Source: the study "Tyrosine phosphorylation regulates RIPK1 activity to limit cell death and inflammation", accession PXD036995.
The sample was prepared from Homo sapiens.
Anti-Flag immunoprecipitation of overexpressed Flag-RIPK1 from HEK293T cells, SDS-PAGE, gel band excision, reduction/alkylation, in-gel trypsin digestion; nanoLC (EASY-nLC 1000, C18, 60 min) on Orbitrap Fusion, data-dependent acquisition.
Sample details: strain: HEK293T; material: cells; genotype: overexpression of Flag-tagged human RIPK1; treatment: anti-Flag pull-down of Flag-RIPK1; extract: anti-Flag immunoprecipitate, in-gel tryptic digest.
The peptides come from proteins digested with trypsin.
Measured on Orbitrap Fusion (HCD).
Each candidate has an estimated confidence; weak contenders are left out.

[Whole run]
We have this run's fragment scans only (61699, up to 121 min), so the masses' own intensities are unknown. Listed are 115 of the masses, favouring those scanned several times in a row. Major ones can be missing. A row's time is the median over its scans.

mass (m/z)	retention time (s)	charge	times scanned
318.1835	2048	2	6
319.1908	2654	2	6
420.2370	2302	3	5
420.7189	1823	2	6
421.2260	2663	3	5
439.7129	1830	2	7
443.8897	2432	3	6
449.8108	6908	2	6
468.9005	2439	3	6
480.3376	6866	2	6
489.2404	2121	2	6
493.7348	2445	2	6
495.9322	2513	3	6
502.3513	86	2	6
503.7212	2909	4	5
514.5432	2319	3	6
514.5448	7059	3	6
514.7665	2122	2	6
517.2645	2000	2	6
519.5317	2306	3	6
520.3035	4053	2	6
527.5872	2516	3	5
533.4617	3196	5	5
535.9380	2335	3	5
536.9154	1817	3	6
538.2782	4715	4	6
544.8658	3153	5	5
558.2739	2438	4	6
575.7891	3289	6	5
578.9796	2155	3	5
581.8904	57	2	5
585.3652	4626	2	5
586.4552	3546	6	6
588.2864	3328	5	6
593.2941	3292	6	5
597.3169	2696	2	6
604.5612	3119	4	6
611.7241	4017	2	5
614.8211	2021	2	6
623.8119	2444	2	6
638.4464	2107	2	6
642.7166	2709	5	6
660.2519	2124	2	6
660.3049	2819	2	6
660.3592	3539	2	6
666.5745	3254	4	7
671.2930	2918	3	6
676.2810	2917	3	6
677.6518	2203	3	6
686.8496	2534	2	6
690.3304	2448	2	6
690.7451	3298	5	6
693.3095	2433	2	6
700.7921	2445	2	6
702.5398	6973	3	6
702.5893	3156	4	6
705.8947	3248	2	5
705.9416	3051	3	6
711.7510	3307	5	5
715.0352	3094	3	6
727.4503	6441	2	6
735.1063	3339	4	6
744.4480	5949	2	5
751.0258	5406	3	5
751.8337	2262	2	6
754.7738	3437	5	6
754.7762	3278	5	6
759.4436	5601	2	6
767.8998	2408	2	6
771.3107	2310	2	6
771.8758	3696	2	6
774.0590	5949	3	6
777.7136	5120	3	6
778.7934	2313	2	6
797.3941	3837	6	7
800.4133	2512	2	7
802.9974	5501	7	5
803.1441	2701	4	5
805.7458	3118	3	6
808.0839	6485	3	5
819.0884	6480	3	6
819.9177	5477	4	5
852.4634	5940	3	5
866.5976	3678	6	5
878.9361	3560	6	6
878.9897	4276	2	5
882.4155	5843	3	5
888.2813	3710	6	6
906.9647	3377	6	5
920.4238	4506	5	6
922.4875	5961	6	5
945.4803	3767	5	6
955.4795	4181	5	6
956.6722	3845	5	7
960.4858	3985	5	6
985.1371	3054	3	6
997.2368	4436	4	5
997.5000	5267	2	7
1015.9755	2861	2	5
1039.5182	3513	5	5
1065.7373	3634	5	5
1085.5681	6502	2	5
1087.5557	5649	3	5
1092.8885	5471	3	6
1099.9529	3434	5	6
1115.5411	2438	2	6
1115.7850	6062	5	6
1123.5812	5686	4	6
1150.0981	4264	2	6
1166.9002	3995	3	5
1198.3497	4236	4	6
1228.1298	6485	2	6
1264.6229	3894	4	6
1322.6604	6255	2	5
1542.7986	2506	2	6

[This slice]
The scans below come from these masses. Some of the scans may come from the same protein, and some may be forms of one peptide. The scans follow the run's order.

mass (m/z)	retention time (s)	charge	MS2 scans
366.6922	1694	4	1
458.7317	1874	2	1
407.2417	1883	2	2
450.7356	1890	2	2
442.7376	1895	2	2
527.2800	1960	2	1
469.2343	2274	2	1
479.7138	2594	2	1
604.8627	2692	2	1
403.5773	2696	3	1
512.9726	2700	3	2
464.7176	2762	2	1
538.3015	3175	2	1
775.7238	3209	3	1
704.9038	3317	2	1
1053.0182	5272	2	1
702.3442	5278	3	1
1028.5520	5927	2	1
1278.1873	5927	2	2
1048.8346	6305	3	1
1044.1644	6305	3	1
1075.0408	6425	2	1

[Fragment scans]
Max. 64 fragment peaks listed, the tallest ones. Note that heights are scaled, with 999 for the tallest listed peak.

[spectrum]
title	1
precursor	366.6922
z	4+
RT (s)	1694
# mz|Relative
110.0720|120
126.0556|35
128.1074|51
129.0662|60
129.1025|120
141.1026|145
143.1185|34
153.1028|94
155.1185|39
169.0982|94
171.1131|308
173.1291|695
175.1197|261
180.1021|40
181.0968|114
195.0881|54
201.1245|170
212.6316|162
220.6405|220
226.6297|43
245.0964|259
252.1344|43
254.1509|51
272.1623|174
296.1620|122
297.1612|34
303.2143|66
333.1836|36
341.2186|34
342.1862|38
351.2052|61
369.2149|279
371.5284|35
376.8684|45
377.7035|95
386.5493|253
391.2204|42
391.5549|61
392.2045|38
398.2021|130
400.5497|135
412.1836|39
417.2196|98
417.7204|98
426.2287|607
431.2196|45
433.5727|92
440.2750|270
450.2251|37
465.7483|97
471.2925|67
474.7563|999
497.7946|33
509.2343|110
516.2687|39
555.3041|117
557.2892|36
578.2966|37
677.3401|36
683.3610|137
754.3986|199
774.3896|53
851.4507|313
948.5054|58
What each peak is: y1 +R at 175.1197 | y2 +K at 303.2143 | y3 +H at 440.2750 | y3++ at 220.6405 | y4 +D at 555.3041 | y5 +Q at 683.3610 | y5++ at 342.1862 | y6 +A at 754.3986 | y6++ at 377.7035 | y6+++ at 252.1344 | y7 +P at 851.4507 | y7++ at 426.2287 | y8 +P at 948.5054 | y8++ at 474.7563 | y10+++ +PM[+15.9949] at 398.2021 | b2 +TV at 201.1245 | b3 +A at 272.1623 | b4 +P at 369.2149 | y7-H2O++ at 417.2196 | y7-NH3++ at 417.7204 | y8-H2O++ at 465.7483 | b3-H2O at 254.1509 | b4-H2O at 351.2052 | a2 at 173.1291 | a4 at 341.2186 | int(AP-CO) at 141.1026 | int(VA-CO) at 143.1185 | int(AP) at 169.0982 | int(VA) at 171.1131 | int(PM[+15.9949]) at 245.0964 | int(PAQD) at 412.1836 | int(PPAQD) at 509.2343 | int(PAQDHK) at 677.3401 | imm. H at 110.0720
Hits:
1. TVAPM[+15.9949]PPAQDHKR (firm)
Protein: Trifunctional purine biosynthetic protein adenosine-3 (GART, P22102)

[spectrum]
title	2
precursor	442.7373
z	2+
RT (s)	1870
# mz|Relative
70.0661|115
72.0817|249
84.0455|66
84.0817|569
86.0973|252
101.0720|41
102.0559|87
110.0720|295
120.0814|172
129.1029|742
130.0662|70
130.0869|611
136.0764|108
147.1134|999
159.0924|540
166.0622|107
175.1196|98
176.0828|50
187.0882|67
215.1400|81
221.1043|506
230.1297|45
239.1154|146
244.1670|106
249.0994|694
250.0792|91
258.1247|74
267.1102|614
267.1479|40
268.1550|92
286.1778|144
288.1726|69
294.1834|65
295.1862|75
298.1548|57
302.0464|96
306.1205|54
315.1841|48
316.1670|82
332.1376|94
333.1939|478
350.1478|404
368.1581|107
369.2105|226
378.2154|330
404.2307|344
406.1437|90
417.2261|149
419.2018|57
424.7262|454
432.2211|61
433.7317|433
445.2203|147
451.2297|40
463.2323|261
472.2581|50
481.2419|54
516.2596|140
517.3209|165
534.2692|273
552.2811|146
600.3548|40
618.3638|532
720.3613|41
What each peak is: y1 +K at 147.1134 | y2 +W at 333.1939 | y3 +A at 404.2307 | y4 +L at 517.3209 | y5 +T at 618.3638 | y6++ +H at 378.2154 | b2 +EH at 267.1102 | b3 +T at 368.1581 | b4 +L at 481.2419 | b5 +A at 552.2811 | y1-H2O at 129.1029 | y1-NH3 at 130.0869 | y2-H2O at 315.1841 | y2-NH3 at 316.1670 | y5-H2O at 600.3548 | y6-H2O++ at 369.2105 | b2-H2O at 249.0994 | b3-H2O at 350.1478 | b4-H2O at 463.2323 | b5-H2O at 534.2692 | a1 at 102.0559 | a2 at 239.1154 | prec-H2O++ at 433.7317 | int(TL) at 215.1400 | int(AW-CO) at 230.1297 | int(AW) at 258.1247 | int(TLA) at 286.1778 | int(TLAW) at 472.2581 | imm. E-H2O at 84.0455 | imm. K-NH3 at 84.0817 | imm. L/I at 86.0973 | imm. H at 110.0720 | imm. W at 159.0924
Hits:
1. EHTLAWK (firm)
Protein: Trifunctional purine biosynthetic protein adenosine-3 (GART, P22102)

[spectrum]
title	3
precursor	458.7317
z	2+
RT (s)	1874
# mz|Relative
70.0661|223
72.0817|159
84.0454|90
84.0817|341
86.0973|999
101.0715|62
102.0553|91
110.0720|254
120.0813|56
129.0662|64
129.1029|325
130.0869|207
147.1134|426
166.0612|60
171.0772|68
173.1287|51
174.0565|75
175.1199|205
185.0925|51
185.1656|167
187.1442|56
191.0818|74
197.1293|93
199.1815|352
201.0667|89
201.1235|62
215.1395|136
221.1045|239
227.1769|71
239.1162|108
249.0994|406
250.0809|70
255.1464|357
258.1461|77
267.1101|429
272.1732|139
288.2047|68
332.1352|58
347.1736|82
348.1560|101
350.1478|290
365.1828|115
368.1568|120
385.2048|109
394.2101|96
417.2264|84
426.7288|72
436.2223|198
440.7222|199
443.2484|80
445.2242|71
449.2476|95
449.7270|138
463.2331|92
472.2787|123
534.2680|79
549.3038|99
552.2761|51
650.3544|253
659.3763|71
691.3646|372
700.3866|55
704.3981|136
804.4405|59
Compared with scan 2, this peptide measures about 31.99 Da heavier. The peaks in common include scan 2's b2, b3, b5 and y1. Shifted by that mass, divided by the ion's charge: scan 2's y2 to 365.1828, y3 to 436.2223, y4 to 549.3038, y5 to 650.3544, y6++ to 394.2101.
What each peak is: y1 +K at 147.1134 | y2 +W[+31.9898] at 365.1828 | y3 +A at 436.2223 | y4 +L at 549.3038 | y5 +T at 650.3544 | y6++ +H at 394.2101 | b2 +EH at 267.1101 | b3 +T at 368.1568 | b5 +LA at 552.2761 | y1-H2O at 129.1029 | y1-NH3 at 130.0869 | y2-H2O at 347.1736 | y2-NH3 at 348.1560 | y6-H2O++ at 385.2048 | b2-H2O at 249.0994 | b3-H2O at 350.1478 | b4-H2O at 463.2331 | b5-H2O at 534.2680 | a1 at 102.0553 | a2 at 239.1162 | prec-H2O++ at 449.7270 | int(TL-CO) at 187.1442 | int(TL-H2O) at 197.1293 | int(TL) at 215.1395 | imm. E-H2O at 84.0454 | imm. K-NH3 at 84.0817 | imm. L/I at 86.0973 | imm. H at 110.0720
Hits:
1. EHTLAW[+31.9898]K (good)
Protein: Trifunctional purine biosynthetic protein adenosine-3 (GART, P22102)

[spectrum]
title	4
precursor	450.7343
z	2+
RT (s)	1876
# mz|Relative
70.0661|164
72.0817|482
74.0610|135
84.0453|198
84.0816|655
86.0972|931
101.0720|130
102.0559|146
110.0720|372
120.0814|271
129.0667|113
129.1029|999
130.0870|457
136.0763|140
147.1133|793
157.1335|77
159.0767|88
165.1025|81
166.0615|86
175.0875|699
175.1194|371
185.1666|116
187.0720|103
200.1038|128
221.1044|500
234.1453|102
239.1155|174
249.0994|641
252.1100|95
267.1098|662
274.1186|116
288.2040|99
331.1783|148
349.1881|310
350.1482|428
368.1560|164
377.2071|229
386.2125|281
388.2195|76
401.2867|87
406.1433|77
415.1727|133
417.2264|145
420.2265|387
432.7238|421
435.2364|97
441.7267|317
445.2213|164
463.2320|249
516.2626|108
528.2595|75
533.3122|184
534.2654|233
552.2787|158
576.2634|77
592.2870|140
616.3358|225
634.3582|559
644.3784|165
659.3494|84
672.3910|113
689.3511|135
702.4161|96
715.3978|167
Relative to scan 2, the neutral mass is about 15.99 Da heavier. The peaks in common include scan 2's b2, b3, b5 and y1. Shifted by that mass, divided by the ion's charge: that scan's y2 to 349.1881, y3 to 420.2265, y4 to 533.3122, y5 to 634.3582, y6++ to 386.2125.
What each peak is: y1 +K at 147.1133 | y2 +W[+15.9949] at 349.1881 | y3 +A at 420.2265 | y4 +L at 533.3122 | y5 +T at 634.3582 | y6++ +H at 386.2125 | b2 +EH at 267.1098 | b3 +T at 368.1560 | b5 +LA at 552.2787 | y1-H2O at 129.1029 | y1-NH3 at 130.0870 | y2-H2O at 331.1783 | y6-H2O++ at 377.2071 | b2-H2O at 249.0994 | b3-H2O at 350.1482 | b4-H2O at 463.2320 | b5-H2O at 534.2654 | a1 at 102.0559 | a2 at 239.1155 | prec-H2O++ at 441.7267 | int(AW[+15.9949]) at 274.1186 | imm. T at 74.0610 | imm. E-H2O at 84.0453 | imm. K-NH3 at 84.0816 | imm. L/I at 86.0972 | imm. H at 110.0720
Hits:
1. EHTLAW[+15.9949]K (good)
Protein: Trifunctional purine biosynthetic protein adenosine-3 (GART, P22102)

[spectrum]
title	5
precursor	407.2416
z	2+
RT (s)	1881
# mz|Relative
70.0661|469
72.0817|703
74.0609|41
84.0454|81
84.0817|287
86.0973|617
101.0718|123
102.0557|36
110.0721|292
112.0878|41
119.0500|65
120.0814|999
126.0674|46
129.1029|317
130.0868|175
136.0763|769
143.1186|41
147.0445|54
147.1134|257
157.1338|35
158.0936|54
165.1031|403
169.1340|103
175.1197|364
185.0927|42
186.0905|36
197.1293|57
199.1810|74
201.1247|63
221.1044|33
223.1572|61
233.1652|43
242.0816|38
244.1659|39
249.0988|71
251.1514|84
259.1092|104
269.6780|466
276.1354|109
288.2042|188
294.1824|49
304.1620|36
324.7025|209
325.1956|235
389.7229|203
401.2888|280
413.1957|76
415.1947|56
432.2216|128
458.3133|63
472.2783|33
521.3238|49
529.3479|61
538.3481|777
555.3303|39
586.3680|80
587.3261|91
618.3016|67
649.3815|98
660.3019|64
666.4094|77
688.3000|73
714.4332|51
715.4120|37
What each peak is: y1 +K at 147.1134 | y2 +P at 244.1659 | y4 +GM at 432.2216 | y1-H2O at 129.1029 | y1-NH3 at 130.0868 | y4-NH3 at 415.1947 | imm. P at 70.0661 | imm. V at 72.0817 | imm. K-NH3 at 84.0817
Hits:
1. KGPVGMPK (tentative)
Protein: WAP, Kazal, immunoglobulin, Kunitz and NTR domain-containing protein 2 (WFIKKN2, Q8TEU8), if the peptide is right

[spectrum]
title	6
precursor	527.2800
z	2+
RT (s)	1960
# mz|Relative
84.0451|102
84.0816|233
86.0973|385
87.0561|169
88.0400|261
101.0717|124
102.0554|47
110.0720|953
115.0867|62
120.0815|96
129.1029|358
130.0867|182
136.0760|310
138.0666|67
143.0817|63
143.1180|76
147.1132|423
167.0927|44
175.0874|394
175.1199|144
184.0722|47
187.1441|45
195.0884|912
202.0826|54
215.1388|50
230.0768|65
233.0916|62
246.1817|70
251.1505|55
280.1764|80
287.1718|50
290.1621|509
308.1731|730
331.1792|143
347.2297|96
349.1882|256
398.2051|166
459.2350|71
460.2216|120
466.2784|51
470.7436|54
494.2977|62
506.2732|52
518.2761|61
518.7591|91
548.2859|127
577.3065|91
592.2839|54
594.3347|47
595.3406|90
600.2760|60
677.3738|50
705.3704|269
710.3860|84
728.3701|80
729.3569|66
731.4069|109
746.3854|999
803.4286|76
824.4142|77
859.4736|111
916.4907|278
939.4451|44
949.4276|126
What each peak is: y1 +K at 147.1132 | y2 +W[+15.9949] at 349.1882 | y4 +AQ at 548.2859 | y6 +PT at 746.3854 | y7 +I at 859.4736 | y8 +G at 916.4907 | b2 +HG at 195.0884 | b3 +I at 308.1731 | b5 +PT at 506.2732 | b6 +A at 577.3065 | b7 +Q at 705.3704 | y1-H2O at 129.1029 | y1-NH3 at 130.0867 | y2-H2O at 331.1792 | y3-H2O at 459.2350 | y3-NH3 at 460.2216 | y6-H2O at 728.3701 | y6-NH3 at 729.3569 | b3-H2O at 290.1621 | a2 at 167.0927 | a3 at 280.1764 | a7 at 677.3738 | prec-H2O++ at 518.2761 | int(PTAQ) at 398.2051 | int(PTAQW[+15.9949]) at 600.2760 | imm. Q-NH3 at 84.0451 | imm. K-NH3 at 84.0816 | imm. L/I at 86.0973 | imm. Q at 101.0717 | imm. H at 110.0720
Hits:
1. HGIPTAQW[+15.9949]K (good)
Protein: Trifunctional purine biosynthetic protein adenosine-3 (GART, P22102)

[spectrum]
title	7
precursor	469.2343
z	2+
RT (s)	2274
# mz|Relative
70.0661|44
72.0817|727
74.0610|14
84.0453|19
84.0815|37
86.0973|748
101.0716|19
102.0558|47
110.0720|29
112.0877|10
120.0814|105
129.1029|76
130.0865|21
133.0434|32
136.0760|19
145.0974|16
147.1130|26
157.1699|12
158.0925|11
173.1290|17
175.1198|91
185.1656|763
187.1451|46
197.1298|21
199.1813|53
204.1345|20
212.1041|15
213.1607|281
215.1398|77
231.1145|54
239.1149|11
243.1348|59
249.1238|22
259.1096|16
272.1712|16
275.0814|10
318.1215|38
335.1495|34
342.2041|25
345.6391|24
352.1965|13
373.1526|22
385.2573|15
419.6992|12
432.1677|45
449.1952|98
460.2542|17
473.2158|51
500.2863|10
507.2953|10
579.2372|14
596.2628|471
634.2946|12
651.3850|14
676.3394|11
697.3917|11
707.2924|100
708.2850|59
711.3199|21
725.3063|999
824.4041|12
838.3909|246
What each peak is: y1 +R at 175.1198 | y2 +C[+57.0215] at 335.1495 | y3 +N at 449.1952 | y4 +F at 596.2628 | y5 +E at 725.3063 | y6 +L at 838.3909 | y6++ at 419.6992 | b2 +VL at 213.1607 | b3 +E at 342.2041 | y1-NH3 at 158.0925 | y2-NH3 at 318.1215 | y3-NH3 at 432.1677 | y4-NH3 at 579.2372 | y5-H2O at 707.2924 | y5-NH3 at 708.2850 | a2 at 185.1656 | int(LE-CO) at 215.1398 | int(LE) at 243.1348 | int(NC[+57.0215]) at 275.0814 | imm. V at 72.0817 | imm. E-H2O at 84.0453 | imm. L/I at 86.0973 | imm. E at 102.0558 | imm. R-NH3 at 112.0877 | imm. F at 120.0814 | imm. C(cam) at 133.0434
Hits:
1. VLEFNC[+57.0215]R (firm)
Protein: Trifunctional purine biosynthetic protein adenosine-3 (GART, P22102)

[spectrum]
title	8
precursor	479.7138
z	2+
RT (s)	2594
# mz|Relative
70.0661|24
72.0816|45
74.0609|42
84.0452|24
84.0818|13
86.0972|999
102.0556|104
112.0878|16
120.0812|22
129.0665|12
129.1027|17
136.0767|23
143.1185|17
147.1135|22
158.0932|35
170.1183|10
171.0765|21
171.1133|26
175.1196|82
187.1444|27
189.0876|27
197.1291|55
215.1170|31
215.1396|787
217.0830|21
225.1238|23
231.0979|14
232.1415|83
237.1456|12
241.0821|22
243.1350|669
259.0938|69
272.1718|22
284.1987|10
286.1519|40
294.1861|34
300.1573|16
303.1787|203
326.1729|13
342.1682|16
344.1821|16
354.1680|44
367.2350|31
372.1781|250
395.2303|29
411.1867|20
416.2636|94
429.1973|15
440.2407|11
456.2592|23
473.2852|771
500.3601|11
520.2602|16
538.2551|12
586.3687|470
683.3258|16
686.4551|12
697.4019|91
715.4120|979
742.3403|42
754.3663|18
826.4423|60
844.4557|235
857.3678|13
What each peak is: y1 +K at 147.1135 | y2 +F at 294.1861 | y4 +DE at 538.2551 | y6 +GF at 742.3403 | y7 +D at 857.3678 | y7++ at 429.1973 | b2 +TD at 217.0830 | y1-H2O at 129.1027 | a1 at 74.0609 | a2 at 189.0876 | imm. E-H2O at 84.0452 | imm. K-NH3 at 84.0818 | imm. E at 102.0556 | imm. F at 120.0812
Hits:
1. TDGFDEFK (good)
Protein: Protein PML (PML, P29590)
Probable second peptide in the scan: LEELGLAGR, charge 2, m/z 479.27; its peaks: y1 at 175.1196 | y2 at 232.1415 | b2 at 243.1350 | y3 at 303.1787 | b3 at 372.1781 | y4 at 416.2636 | y5 at 473.2852 | y6 at 586.3687 | y7 at 715.4120 | y8 at 844.4557

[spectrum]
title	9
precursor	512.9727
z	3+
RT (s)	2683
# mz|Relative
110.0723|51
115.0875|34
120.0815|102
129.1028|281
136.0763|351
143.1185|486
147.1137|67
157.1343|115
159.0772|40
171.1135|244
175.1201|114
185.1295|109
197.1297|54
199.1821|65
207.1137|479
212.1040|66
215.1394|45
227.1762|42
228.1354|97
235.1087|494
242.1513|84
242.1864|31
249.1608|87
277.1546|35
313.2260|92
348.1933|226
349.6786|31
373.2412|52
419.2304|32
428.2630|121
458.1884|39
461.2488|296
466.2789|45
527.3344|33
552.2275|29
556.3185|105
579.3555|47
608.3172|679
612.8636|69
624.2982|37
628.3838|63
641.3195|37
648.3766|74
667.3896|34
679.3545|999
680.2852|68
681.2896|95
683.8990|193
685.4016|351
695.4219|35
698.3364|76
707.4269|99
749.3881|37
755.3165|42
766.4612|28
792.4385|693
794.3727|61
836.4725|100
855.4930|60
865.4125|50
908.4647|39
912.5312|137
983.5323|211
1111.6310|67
What each peak is: y1 +K at 147.1137 | y3 +YR at 466.2789 | y6 +GAI at 707.4269 | y7 +E at 836.4725 | y8 +F at 983.5323 | y9 +K at 1111.6310 | y9++ at 556.3185 | y10++ +I at 612.8636 | y11++ +A at 648.3766 | y12++ +A at 683.8990 | b2 +GL at 171.1135 | b3 +A at 242.1513 | y1-H2O at 129.1028 | a2 at 143.1185 | int(AIK) at 313.2260 | int(AIY) at 348.1933 | imm. F at 120.0815 | imm. Y at 136.0763
Hits:
1. GLAAIKFEGAIYRK (firm)
Protein: Trifunctional purine biosynthetic protein adenosine-3 (GART, P22102)

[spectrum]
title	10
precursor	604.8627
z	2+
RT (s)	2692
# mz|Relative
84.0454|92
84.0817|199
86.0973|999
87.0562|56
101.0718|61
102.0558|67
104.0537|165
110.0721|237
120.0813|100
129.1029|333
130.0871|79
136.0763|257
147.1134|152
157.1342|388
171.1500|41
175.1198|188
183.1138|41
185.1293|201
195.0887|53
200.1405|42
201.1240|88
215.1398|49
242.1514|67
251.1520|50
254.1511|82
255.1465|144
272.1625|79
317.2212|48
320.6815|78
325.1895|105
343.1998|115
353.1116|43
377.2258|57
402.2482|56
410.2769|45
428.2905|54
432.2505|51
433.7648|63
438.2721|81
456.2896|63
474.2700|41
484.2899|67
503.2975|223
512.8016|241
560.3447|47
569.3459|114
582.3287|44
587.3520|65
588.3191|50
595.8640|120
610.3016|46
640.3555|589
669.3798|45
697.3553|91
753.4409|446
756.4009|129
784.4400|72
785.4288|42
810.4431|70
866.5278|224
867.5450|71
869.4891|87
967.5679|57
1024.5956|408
What each peak is: y1 +R at 175.1198 | y3 +NL at 402.2482 | y4 +T at 503.2975 | y5 +H at 640.3555 | y5++ at 320.6815 | y6 +L at 753.4409 | y6++ at 377.2258 | y7 +L at 866.5278 | y7++ at 433.7648 | y8 +T at 967.5679 | y8++ at 484.2899 | y9 +G at 1024.5956 | y9++ at 512.8016 | y10++ +L at 569.3459 | b2 +AL at 185.1293 | b3 +G at 242.1514 | b4 +T at 343.1998 | b4-H2O at 325.1895 | b5-H2O at 438.2721 | a2 at 157.1342 | int(TL) at 215.1398 | int(LH) at 251.1520 | int(LGT-H2O) at 254.1511 | int(LGT) at 272.1625 | imm. L/I at 86.0973 | imm. N at 87.0562 | imm. H at 110.0721
Hits:
1. ALGTLLHTNLR (firm)
Protein: Neurogenic locus notch homolog protein 2 (NOTCH2, Q04721)

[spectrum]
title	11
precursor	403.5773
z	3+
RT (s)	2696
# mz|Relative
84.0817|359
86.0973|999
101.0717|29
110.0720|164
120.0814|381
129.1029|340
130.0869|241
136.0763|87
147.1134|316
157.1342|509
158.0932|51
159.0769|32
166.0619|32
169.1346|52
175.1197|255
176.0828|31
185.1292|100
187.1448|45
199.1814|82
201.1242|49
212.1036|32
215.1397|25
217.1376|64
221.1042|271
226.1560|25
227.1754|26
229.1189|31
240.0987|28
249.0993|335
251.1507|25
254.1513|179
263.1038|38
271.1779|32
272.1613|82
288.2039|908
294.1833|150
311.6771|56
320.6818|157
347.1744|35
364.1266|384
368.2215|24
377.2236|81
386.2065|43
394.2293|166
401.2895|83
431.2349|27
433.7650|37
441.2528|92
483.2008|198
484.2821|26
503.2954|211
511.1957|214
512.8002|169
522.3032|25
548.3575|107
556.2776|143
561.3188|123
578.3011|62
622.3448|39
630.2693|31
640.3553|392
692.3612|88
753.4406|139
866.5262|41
The same neutral mass as scan 10, in a different charge state and at about the same time. Recurring here: scan 10's y4, y5, y5++, y6, y6++, y7, y7++ and y9++.
What each peak is: y1 +R at 175.1197 | y2 +L at 288.2039 | y4 +TN at 503.2954 | y5 +H at 640.3553 | y5++ at 320.6818 | y6 +L at 753.4406 | y6++ at 377.2236 | y7 +L at 866.5262 | y7++ at 433.7650 | y9++ +GT at 512.8002 | b2 +AL at 185.1292 | y1-NH3 at 158.0932 | y2-NH3 at 271.1779 | y5-H2O at 622.3448 | y5-H2O++ at 311.6771 | y6-H2O++ at 368.2215 | a2 at 157.1342 | int(GT) at 159.0769 | int(TL-CO) at 187.1448 | int(LL-CO) at 199.1814 | int(TL) at 215.1397 | int(LL) at 227.1754 | int(LH) at 251.1507 | int(LGT-H2O) at 254.1513 | int(LGT) at 272.1613 | imm. L/I at 86.0973 | imm. H at 110.0720
Hits:
1. ALGTLLHTNLR (firm)
Protein: Neurogenic locus notch homolog protein 2 (NOTCH2, Q04721)

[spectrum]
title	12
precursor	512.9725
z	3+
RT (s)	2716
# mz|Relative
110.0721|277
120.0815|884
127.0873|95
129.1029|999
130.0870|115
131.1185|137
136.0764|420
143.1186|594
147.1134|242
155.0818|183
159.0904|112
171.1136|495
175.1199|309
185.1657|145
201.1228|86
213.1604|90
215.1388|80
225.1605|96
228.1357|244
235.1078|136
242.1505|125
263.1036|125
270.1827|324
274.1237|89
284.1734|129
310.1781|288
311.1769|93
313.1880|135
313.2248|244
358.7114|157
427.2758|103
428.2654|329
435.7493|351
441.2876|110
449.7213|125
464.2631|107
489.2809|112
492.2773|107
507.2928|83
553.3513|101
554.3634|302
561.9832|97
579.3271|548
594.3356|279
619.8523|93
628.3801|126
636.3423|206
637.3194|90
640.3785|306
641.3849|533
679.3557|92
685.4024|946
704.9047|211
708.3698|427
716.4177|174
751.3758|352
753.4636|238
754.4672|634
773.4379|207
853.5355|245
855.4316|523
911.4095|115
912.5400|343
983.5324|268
What each peak is: y1 +R at 175.1199 | y5 at 579.3271 | y6 +E at 708.3698 | y7 +F at 855.4316 | y8 +K at 983.5324 | y8++ at 492.2773 | y11++ +AAI at 619.8523 | y13++ +GL at 704.9047 | b5 at 441.2876 | b6 +I at 554.3634 | prec-NH3+++ at 507.2928 | int(GLA) at 242.1505 | int(GLAA) at 313.1880 | int(AIK) at 313.2248 | imm. F at 120.0815 | imm. Y at 136.0764
Hits:
1. KGLAAIKFEGAIYR (firm)
Protein: Trifunctional purine biosynthetic protein adenosine-3 (GART, P22102)
Probable second peptide in the scan: GLVLSGVLHK, charge 2, m/z 511.83; its peaks: y1 at 147.1134 | b2 at 171.1136 | b3 at 270.1827 | y2 at 284.1734 | y5 at 553.3513 | y6 at 640.3785 | y7 at 753.4636

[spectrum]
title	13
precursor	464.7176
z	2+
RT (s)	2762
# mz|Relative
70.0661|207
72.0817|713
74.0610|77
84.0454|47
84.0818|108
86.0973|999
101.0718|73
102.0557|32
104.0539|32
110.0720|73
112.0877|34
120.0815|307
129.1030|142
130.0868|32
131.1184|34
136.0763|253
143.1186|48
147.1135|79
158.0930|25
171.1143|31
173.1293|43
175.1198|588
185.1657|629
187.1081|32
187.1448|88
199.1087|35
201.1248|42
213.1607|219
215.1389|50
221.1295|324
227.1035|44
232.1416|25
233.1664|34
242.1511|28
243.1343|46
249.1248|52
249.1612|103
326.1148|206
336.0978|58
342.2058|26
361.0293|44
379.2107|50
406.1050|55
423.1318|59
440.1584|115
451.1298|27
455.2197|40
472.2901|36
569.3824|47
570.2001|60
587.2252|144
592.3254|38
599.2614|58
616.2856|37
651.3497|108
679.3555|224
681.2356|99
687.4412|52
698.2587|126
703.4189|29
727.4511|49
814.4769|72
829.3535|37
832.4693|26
Relative to scan 7, the neutral mass is about 9.03 Da lighter. Shared peaks include scan 7's b2, b3 and y1. Moved by the same mass: that scan's y2 to 326.1148, y3 to 440.1584, y4 to 587.2252, y6 to 829.3535.
What each peak is: y1 +R at 175.1198 | y2 +C[+47.9847] at 326.1148 | y3 +N at 440.1584 | y4 +F at 587.2252 | y6 +LE at 829.3535 | b2 +VL at 213.1607 | b3 +E at 342.2058 | y1-NH3 at 158.0930 | y3-NH3 at 423.1318 | y4-NH3 at 570.2001 | y5-H2O at 698.2587 | a2 at 185.1657 | int(LE-CO) at 215.1389 | int(LE) at 243.1343 | imm. V at 72.0817 | imm. E-H2O at 84.0454 | imm. L/I at 86.0973 | imm. E at 102.0557 | imm. R-NH3 at 112.0877 | imm. F at 120.0815
Hits:
1. VLEFNC[+47.9847]R (good)
Protein: Trifunctional purine biosynthetic protein adenosine-3 (GART, P22102)

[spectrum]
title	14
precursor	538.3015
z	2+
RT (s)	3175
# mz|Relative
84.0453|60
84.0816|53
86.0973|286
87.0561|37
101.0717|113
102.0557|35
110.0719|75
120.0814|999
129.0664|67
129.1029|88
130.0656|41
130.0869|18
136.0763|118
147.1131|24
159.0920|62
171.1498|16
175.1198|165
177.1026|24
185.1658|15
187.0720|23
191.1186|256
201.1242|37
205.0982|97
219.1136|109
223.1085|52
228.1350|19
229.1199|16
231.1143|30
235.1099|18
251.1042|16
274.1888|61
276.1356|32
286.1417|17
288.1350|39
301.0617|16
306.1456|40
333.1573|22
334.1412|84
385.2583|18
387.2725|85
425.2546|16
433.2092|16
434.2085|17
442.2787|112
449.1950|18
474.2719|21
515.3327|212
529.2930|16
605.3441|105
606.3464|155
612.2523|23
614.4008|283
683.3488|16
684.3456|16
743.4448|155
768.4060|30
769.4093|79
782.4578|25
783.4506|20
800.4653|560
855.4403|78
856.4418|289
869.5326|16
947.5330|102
What each peak is: y1 +R at 175.1198 | y2 +V at 274.1888 | y3 +L at 387.2725 | y4 +Q at 515.3327 | y5 +V at 614.4008 | y6 +E at 743.4448 | y7 +G at 800.4653 | y8 +F at 947.5330 | y8++ at 474.2719 | b2 +GA at 129.0664 | b3 +F at 276.1356 | b4 +G at 333.1573 | y7-H2O at 782.4578 | a2 at 101.0717 | prec-H2O++ at 529.2930 | int(FG-CO) at 177.1026 | int(GE) at 187.0720 | int(EV-CO) at 201.1242 | int(FG) at 205.0982 | int(VQ) at 228.1350 | int(EV) at 229.1199 | int(GEV) at 286.1417 | int(FGE) at 334.1412 | int(FGEV) at 433.2092 | imm. E-H2O at 84.0453 | imm. L/I at 86.0973 | imm. E at 102.0557 | imm. F at 120.0814
Hits:
1. GAFGEVQLVR (firm)
Protein: Rho-associated protein kinase 1 (ROCK1, Q13464) (or a close relative)
Probable second peptide in the scan: AFSYYGPLR, charge 2, m/z 537.28; its peaks: b2 at 219.1136 | b3 at 306.1456 | y3 at 385.2583 | y4 at 442.2787 | y5 at 605.3441 | y6 at 768.4060 | y7 at 855.4403

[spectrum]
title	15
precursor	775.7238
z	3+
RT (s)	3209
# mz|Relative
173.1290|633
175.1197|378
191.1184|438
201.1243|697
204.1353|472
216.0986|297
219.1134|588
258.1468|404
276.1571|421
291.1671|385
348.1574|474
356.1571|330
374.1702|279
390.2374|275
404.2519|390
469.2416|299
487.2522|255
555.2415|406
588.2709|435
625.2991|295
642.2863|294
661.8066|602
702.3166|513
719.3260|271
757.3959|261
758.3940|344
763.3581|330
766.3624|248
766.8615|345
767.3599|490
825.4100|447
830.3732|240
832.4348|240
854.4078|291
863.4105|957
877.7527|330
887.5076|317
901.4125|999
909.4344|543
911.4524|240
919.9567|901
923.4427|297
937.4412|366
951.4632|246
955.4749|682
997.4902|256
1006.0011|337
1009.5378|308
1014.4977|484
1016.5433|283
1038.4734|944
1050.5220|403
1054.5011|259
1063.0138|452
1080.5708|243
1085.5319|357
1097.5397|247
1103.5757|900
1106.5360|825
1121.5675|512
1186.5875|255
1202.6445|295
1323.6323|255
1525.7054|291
What each peak is: y2 +EK at 276.1571 | y3 +K at 404.2519 | y4 +C[+47.9847] at 555.2415 | y5 +F at 702.3166 | y6 +Q at 830.3732 | y7 +A at 901.4125 | y8 +L at 1014.4977 | y9 +A at 1085.5319 | y10 +T at 1186.5875 | y11 +H at 1323.6323 | y13 +SD at 1525.7054 | y13++ at 763.3581 | y15++ +SI at 863.4105 | y16++ +I at 919.9567 | y17++ +A at 955.4749 | y18++ +T at 1006.0011 | y19++ +N at 1063.0138 | y20++ +S at 1106.5360 | b2 +IS at 201.1243 | b5 +NTA at 487.2522 | y2-H2O at 258.1468 | y15-H2O++ at 854.4078 | y16-NH3++ at 911.4524 | y18-NH3++ at 997.4902 | y19-NH3++ at 1054.5011 | y20-H2O++ at 1097.5397 | b5-H2O at 469.2416 | b11-H2O at 1121.5675 | a2 at 173.1290 | int(NT) at 216.0986 | int(SNTA) at 374.1702
Hits:
1. ISNTAISISDHTALAQFC[+47.9847]KEK (good)
Protein: Trifunctional purine biosynthetic protein adenosine-3 (GART, P22102)

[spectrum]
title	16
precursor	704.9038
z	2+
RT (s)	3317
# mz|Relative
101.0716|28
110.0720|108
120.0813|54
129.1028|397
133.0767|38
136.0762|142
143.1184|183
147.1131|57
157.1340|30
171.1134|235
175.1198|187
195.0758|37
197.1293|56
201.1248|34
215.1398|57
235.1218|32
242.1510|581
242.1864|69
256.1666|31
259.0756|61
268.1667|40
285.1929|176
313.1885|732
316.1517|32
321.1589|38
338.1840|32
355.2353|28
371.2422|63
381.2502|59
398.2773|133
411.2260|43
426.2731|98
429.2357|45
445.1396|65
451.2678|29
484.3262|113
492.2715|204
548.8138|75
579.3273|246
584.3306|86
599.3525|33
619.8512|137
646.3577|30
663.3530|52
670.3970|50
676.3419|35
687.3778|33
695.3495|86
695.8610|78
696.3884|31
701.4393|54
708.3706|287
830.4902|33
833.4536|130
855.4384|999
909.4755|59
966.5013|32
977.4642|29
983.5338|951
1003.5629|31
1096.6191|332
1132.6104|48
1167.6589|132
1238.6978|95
Compared with scan 12, this peptide measures about 128.10 Da lighter. Shared peaks include that scan's y1, y5, y6, y7, y8, y8++ and y11++. Shifted by that mass: that scan's b5 to 313.1885 (b4 here).
What each peak is: y1 +R at 175.1198 | y2 +Y at 338.1840 | y3 +I at 451.2678 | y5 +GA at 579.3273 | y6 +E at 708.3706 | y7 +F at 855.4384 | y8 +K at 983.5338 | y8++ at 492.2715 | y9 +I at 1096.6191 | y9++ at 548.8138 | y10 +A at 1167.6589 | y10++ at 584.3306 | y11 +A at 1238.6978 | y11++ at 619.8512 | b2 +GL at 171.1134 | b3 +A at 242.1510 | b4 +A at 313.1885 | b5 +I at 426.2731 | b7 +KF at 701.4393 | y2-NH3 at 321.1589 | y8-NH3 at 966.5013 | a2 at 143.1184 | a4 at 285.1929 | a5 at 398.2773 | prec-NH3++ at 696.3884 | int(IK) at 242.1864 | int(LAA) at 256.1666 | imm. F at 120.0813 | imm. Y at 136.0762
Hits:
1. GLAAIKFEGAIYR (firm)
Protein: Trifunctional purine biosynthetic protein adenosine-3 (GART, P22102)
Probable second peptide in the scan: QM[+15.9949]EGIYADIPVR, charge 2, m/z 704.36; its peaks: y3 at 371.2422 | y4 at 484.3262 | y5 at 599.3525 | y7 at 833.4536 | y9 at 1003.5629 | y10 at 1132.6104

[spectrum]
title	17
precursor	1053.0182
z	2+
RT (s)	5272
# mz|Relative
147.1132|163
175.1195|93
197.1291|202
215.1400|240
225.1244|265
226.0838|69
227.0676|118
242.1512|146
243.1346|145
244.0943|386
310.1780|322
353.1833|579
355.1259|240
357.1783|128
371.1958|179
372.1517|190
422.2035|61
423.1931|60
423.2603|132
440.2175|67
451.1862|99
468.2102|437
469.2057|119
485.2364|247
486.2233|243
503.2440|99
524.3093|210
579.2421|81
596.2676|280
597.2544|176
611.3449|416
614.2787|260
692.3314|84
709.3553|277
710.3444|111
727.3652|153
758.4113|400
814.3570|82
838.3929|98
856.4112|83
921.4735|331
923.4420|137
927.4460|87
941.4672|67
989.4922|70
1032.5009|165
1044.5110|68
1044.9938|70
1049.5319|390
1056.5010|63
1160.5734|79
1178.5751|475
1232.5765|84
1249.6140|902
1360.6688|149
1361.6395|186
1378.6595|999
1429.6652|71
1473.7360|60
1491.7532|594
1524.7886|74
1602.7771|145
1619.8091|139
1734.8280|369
What each peak is: y1 +K at 147.1132 | y2 +Y at 310.1780 | y3 +L at 423.2603 | y4 +T at 524.3093 | y5 +S at 611.3449 | y6 +F at 758.4113 | y7 +Y at 921.4735 | y8 +Q at 1049.5319 | y9 +E at 1178.5751 | y10 +A at 1249.6140 | y11 +E at 1378.6595 | y12 +L at 1491.7532 | y13 +Q at 1619.8091 | y14 +D at 1734.8280 | b2 +EL at 243.1346 | b3 +Q at 371.1958 | b4 +D at 486.2233 | b5 +Q at 614.2787 | b6 +L at 727.3652 | b7 +E at 856.4112 | b8 +A at 927.4460 | b9 +E at 1056.5010 | y8-NH3 at 1032.5009 | y9-H2O at 1160.5734 | y10-NH3 at 1232.5765 | y11-NH3 at 1361.6395 | y12-H2O at 1473.7360 | y13-NH3 at 1602.7771 | y15-NH3++ at 923.4420 | b2-H2O at 225.1244 | b3-H2O at 353.1833 | b4-H2O at 468.2102 | b5-H2O at 596.2676 | b5-NH3 at 597.2544 | b6-H2O at 709.3553 | b6-NH3 at 710.3444 | b7-H2O at 838.3929 | a2 at 215.1400 | prec-NH3++ at 1044.5110 | int(LQ) at 242.1512 | int(QD) at 244.0943 | int(LQD) at 357.1783 | int(QDQ) at 372.1517 | int(LQDQ) at 485.2364
Hits:
1. ELQDQLEAEQYFSTLYK (firm)
Protein: Rho-associated protein kinase 1 (ROCK1, Q13464) (or a close relative)

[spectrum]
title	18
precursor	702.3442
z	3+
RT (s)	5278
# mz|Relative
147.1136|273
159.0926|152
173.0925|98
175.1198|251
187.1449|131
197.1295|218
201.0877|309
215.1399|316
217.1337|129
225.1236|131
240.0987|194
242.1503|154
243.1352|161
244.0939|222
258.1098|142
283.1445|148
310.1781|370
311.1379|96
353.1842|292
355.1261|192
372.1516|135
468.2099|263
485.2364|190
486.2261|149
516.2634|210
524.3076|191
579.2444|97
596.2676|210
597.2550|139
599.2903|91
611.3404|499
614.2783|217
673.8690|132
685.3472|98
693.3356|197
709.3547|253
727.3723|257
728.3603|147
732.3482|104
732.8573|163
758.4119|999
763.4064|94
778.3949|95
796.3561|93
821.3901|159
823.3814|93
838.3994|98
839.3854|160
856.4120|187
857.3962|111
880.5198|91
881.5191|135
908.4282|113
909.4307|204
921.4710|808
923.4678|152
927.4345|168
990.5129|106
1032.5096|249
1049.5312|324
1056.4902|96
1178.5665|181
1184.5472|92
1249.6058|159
Same neutral mass as scan 17, in a different charge state and at about the same time. Recurring here: scan 17's y2, y4, y5, y6, y7, y8, y9 and y10.
What each peak is: y1 +K at 147.1136 | y2 +Y at 310.1781 | y4 +TL at 524.3076 | y5 +S at 611.3404 | y6 +F at 758.4119 | y7 +Y at 921.4710 | y8 +Q at 1049.5312 | y9 +E at 1178.5665 | y10 +A at 1249.6058 | b2 +EL at 243.1352 | b4 +QD at 486.2261 | b5 +Q at 614.2783 | b6 +L at 727.3723 | b7 +E at 856.4120 | b8 +A at 927.4345 | b9 +E at 1056.4902 | b10 +Q at 1184.5472 | y8-NH3 at 1032.5096 | y8-H2O++ at 516.2634 | b2-H2O at 225.1236 | b3-H2O at 353.1842 | b4-H2O at 468.2099 | b5-H2O at 596.2676 | b5-NH3 at 597.2550 | b6-H2O at 709.3547 | b7-H2O at 838.3994 | b7-NH3 at 839.3854 | b8-H2O at 909.4307 | a2 at 215.1399 | int(EA-CO) at 173.0925 | int(EA) at 201.0877 | int(EQ-H2O) at 240.0987 | int(LQ) at 242.1503 | int(QD) at 244.0939 | int(EQ) at 258.1098 | int(YF-CO) at 283.1445 | int(YF) at 311.1379 | int(QDQ) at 372.1516 | int(LQDQ) at 485.2364
Hits:
1. ELQDQLEAEQYFSTLYK (firm)
Protein: Rho-associated protein kinase 1 (ROCK1, Q13464) (or a close relative)

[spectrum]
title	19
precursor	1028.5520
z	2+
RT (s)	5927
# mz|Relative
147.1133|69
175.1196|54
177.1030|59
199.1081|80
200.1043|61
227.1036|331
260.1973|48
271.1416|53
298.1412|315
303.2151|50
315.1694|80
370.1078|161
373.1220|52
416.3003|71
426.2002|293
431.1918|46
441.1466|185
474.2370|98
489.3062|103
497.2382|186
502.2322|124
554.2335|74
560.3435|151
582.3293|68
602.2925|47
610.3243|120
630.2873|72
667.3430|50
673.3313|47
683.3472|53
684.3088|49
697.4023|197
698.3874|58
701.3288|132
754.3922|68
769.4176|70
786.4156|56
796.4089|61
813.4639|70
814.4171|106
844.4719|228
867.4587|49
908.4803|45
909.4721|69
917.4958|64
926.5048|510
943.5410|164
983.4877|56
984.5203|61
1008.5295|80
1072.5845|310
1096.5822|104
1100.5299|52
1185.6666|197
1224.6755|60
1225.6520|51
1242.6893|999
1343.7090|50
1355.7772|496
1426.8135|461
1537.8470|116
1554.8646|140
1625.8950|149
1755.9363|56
What each peak is: y1 +K at 147.1133 | y2 +L at 260.1973 | y5 +GTA at 489.3062 | y6 +A at 560.3435 | y7 +H at 697.4023 | y8 +F at 844.4719 | y9 +V at 943.5410 | y10 +E at 1072.5845 | y11 +L at 1185.6666 | y12 +G at 1242.6893 | y13 +L at 1355.7772 | y14 +A at 1426.8135 | y15 +Q at 1554.8646 | y16 +A at 1625.8950 | y16++ at 813.4639 | y18++ +PE at 926.5048 | b4 at 431.1918 | b5 +A at 502.2322 | b6 +Q at 630.2873 | b7 +A at 701.3288 | b8 +L at 814.4171 | b10 +GL at 984.5203 | y12-H2O at 1224.6755 | y15-NH3 at 1537.8470 | y18-H2O++ at 917.4958 | b7-NH3 at 684.3088 | b8-H2O at 796.4089 | a2 at 177.1030 | a5 at 474.2370 | a6 at 602.2925 | a7 at 673.3313 | a8 at 786.4156 | int(PE-CO) at 199.1081 | int(AQ) at 200.1043 | int(PE) at 227.1036 | int(AQA) at 271.1416 | int(PEA) at 298.1412 | int(PEAQ) at 426.2002 | int(PEAQA) at 497.2382 | int(PEAQAL) at 610.3243
Hits:
1. GFPEAQALGLEVFHAGTALK (firm)
Protein: Trifunctional purine biosynthetic protein adenosine-3 (GART, P22102)

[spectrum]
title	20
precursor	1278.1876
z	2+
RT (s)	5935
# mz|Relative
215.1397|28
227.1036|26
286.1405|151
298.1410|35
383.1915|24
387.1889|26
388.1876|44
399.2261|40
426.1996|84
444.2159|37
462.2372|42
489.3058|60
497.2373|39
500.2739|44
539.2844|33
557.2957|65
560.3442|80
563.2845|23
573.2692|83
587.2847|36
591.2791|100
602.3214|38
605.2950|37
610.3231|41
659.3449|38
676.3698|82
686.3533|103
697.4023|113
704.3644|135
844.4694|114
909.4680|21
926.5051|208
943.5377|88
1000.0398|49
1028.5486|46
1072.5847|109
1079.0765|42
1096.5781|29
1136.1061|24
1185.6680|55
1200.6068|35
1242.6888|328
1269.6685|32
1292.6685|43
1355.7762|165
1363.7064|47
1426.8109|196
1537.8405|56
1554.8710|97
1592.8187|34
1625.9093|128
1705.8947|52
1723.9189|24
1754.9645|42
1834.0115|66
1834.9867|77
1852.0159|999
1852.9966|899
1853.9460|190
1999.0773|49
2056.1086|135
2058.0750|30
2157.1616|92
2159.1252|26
Relative to scan 19, this peptide measures about 499.27 Da heavier. The peaks in common include that scan's y10, y11, y12, y13, y14, y15, y16 and y18++.
What each peak is: y5 at 489.3058 | y6 +A at 560.3442 | y7 +H at 697.4023 | y8 +F at 844.4694 | y9 +V at 943.5377 | y10 +E at 1072.5847 | y11 +L at 1185.6680 | y12 +G at 1242.6888 | y13 +L at 1355.7762 | y14 +A at 1426.8109 | y15 +Q at 1554.8710 | y16 +A at 1625.9093 | y17 +E at 1754.9645 | y18 +P at 1852.0159 | y18++ at 926.5051 | y19 +F at 1999.0773 | y19++ at 1000.0398 | y20 +G at 2056.1086 | y20++ at 1028.5486 | y21 +T at 2157.1616 | y21++ at 1079.0765 | b3 +GVE at 286.1405 | b4 +I at 399.2261 | b5 +T at 500.2739 | b6 +G at 557.2957 | b7 +F at 704.3644 | y15-NH3 at 1537.8405 | y18-NH3 at 1834.9867 | b6-H2O at 539.2844 | b7-H2O at 686.3533 | a7 at 676.3698 | prec-NH3++ at 1269.6685 | int(IT) at 215.1397 | int(PE) at 227.1036 | int(PEA) at 298.1410 | int(PEAQ) at 426.1996 | int(PEAQA) at 497.2373 | int(PEAQAL) at 610.3231
Hits:
1. GVEITGFPEAQALGLEVFHAGTALK (firm)
Protein: Trifunctional purine biosynthetic protein adenosine-3 (GART, P22102)

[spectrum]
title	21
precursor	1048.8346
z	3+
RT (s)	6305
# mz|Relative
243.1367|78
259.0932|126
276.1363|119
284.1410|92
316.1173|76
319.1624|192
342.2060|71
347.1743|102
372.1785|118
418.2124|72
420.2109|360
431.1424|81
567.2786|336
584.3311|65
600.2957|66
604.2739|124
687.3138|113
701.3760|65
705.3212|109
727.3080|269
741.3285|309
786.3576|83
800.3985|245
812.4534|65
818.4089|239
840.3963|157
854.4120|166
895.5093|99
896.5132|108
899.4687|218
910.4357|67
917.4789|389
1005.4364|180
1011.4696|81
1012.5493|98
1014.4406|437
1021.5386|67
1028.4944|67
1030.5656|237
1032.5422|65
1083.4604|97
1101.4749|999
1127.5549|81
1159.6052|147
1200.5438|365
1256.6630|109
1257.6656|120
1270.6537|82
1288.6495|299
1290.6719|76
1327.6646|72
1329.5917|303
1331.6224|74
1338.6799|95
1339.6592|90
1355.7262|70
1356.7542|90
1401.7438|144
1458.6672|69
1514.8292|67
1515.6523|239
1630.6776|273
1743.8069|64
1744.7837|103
What each peak is: y3 +DGK at 319.1624 | y4 +T at 420.2109 | y5 +F at 567.2786 | y5++ at 284.1410 | y6 +C[+71.0371] at 741.3285 | y7 +L at 854.4120 | y8 +C[+57.0215] at 1014.4406 | y9 +S at 1101.4749 | y10 +V at 1200.5438 | y11 +E at 1329.5917 | y13 +GE at 1515.6523 | y14 +D at 1630.6776 | b3 +AFG at 276.1363 | b4 +A at 347.1743 | b5 +A at 418.2124 | b7 +GE at 604.2739 | b8 +T at 705.3212 | b9 +I at 818.4089 | b10 +V at 917.4789 | b11 +I at 1030.5656 | b12 +E at 1159.6052 | b13 +E at 1288.6495 | b14 +L at 1401.7438 | b15 +L at 1514.8292 | y9-H2O at 1083.4604 | b8-H2O at 687.3138 | b9-H2O at 800.3985 | b10-H2O at 899.4687 | b11-H2O at 1012.5493 | b13-H2O at 1270.6537 | int(IE) at 243.1367 | int(EE) at 259.0932 | int(GEE) at 316.1173 | int(VIE) at 342.2060 | int(IEE) at 372.1785 | int(DGEE) at 431.1424
Hits:
1. AFGAAGETIVIEELLDGEEVSC[+57.0215]LC[+71.0371]FTDGK (good)
Protein: Trifunctional purine biosynthetic protein adenosine-3 (GART, P22102)

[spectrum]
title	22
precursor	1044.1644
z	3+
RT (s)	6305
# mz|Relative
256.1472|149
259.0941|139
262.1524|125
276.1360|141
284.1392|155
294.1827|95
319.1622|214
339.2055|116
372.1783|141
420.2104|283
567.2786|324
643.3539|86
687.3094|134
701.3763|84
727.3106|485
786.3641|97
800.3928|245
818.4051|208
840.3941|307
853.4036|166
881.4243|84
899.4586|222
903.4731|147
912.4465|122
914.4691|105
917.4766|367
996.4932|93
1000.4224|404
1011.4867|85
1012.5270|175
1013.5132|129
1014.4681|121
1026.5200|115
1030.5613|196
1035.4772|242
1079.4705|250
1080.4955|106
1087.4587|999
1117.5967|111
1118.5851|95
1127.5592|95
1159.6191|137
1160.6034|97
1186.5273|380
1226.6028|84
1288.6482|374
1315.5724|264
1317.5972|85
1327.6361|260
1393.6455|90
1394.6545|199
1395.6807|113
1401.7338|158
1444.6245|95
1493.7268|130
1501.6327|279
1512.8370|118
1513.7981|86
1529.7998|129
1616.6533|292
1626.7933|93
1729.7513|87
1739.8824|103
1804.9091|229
Against scan 21, the neutral mass is about 14.01 Da lighter. Shared peaks include scan 21's b9, b10, b11, b13, b14, y3, y4 and y5. Moved by the same mass: that scan's y6 to 727.3106, y7 to 840.3941, y8 to 1000.4224, y9 to 1087.4587, y10 to 1186.5273.
What each peak is: y3 +DGK at 319.1622 | y4 +T at 420.2104 | y5 +F at 567.2786 | y6 +C[+57.0215] at 727.3106 | y7 +L at 840.3941 | y8 +C[+57.0215] at 1000.4224 | y9 +S at 1087.4587 | y10 +V at 1186.5273 | y11 +E at 1315.5724 | y12 +E at 1444.6245 | y13 +G at 1501.6327 | y14 +D at 1616.6533 | y15 +L at 1729.7513 | b3 +AFG at 276.1360 | b9 at 818.4051 | b10 +V at 917.4766 | b11 +I at 1030.5613 | b13 +EE at 1288.6482 | b14 +L at 1401.7338 | b8-H2O at 687.3094 | b9-H2O at 800.3928 | b10-H2O at 899.4586 | int(EE) at 259.0941 | int(IEE) at 372.1783
Hits:
1. AFGAAGETIVIEELLDGEEVSC[+57.0215]LC[+57.0215]FTDGK (firm)
Protein: Trifunctional purine biosynthetic protein adenosine-3 (GART, P22102)

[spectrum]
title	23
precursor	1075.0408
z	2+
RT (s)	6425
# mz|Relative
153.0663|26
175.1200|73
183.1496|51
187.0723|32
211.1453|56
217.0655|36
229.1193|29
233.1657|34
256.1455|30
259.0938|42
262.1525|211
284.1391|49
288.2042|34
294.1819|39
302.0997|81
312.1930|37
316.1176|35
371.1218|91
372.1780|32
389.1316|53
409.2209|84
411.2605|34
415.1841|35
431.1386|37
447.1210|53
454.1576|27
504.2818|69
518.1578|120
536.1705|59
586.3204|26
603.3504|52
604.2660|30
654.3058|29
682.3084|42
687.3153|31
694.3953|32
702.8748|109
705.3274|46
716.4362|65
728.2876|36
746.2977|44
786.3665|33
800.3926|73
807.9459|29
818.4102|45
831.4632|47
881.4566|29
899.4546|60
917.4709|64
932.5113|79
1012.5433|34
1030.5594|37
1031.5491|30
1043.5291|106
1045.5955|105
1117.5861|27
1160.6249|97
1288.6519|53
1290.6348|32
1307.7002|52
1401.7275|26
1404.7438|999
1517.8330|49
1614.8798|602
Relative to scan 22, the neutral mass is about 981.40 Da lighter. Shared peaks include that scan's b9, b10, b11, b13 and b14.
What each peak is: b7 at 604.2660 | b8 +T at 705.3274 | b9 +I at 818.4102 | b10 +V at 917.4709 | b11 +I at 1030.5594 | b13 +EE at 1288.6519 | b14 +L at 1401.7275 | b8-H2O at 687.3153 | b9-H2O at 800.3926 | b10-H2O at 899.4546 | b11-H2O at 1012.5433
Hits:
1. AFGAAGETIVIEELLDGEEVS (good)
Protein: Trifunctional purine biosynthetic protein adenosine-3 (GART, P22102)

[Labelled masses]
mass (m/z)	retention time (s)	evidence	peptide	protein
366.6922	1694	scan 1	TVAPM[+15.9949]PPAQDHKR	GART
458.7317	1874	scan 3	EHTLAW[+31.9898]K	GART
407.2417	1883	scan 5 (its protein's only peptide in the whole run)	KGPVGMPK (only a guess)	WFIKKN2, if the peptide is right (rests on one peptide)
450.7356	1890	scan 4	EHTLAW[+15.9949]K	GART
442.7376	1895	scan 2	EHTLAWK	GART
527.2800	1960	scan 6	HGIPTAQW[+15.9949]K	GART
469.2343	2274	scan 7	VLEFNC[+57.0215]R	GART
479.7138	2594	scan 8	TDGFDEFK	PML
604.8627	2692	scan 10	ALGTLLHTNLR	NOTCH2
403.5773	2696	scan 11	ALGTLLHTNLR	NOTCH2
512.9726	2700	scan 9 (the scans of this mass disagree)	GLAAIKFEGAIYRK	GART
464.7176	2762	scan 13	VLEFNC[+47.9847]R	GART
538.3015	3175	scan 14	GAFGEVQLVR	ROCK1 (or a close relative)
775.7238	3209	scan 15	ISNTAISISDHTALAQFC[+47.9847]KEK	GART
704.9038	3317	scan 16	GLAAIKFEGAIYR	GART
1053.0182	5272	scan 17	ELQDQLEAEQYFSTLYK	ROCK1 (or a close relative)
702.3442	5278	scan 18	ELQDQLEAEQYFSTLYK	ROCK1 (or a close relative)
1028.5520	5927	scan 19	GFPEAQALGLEVFHAGTALK	GART
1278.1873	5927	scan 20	GVEITGFPEAQALGLEVFHAGTALK	GART
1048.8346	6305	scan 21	AFGAAGETIVIEELLDGEEVSC[+57.0215]LC[+71.0371]FTDGK	GART
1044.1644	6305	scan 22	AFGAAGETIVIEELLDGEEVSC[+57.0215]LC[+57.0215]FTDGK	GART
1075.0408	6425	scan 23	AFGAAGETIVIEELLDGEEVS	GART

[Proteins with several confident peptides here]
- Scans 1, 2, 3, 4, 6, 7, 9, 12, 13, 15, 16, 19, 20, 21, 22 and 23: 12 peptides of Trifunctional purine biosynthetic protein adenosine-3 (GART, P22102). These scans cover residues 14-20, 45-65, 117-125, 179-220, 286-292, 351-375 and 405-419 of its 1010 residues.
- Scans 14, 17 and 18: 2 peptides of Rho-associated protein kinase 1 (ROCK1, Q13464). These scans cover residues 85-94 and 841-857 of its 1354 residues. Each could also come from a close relative.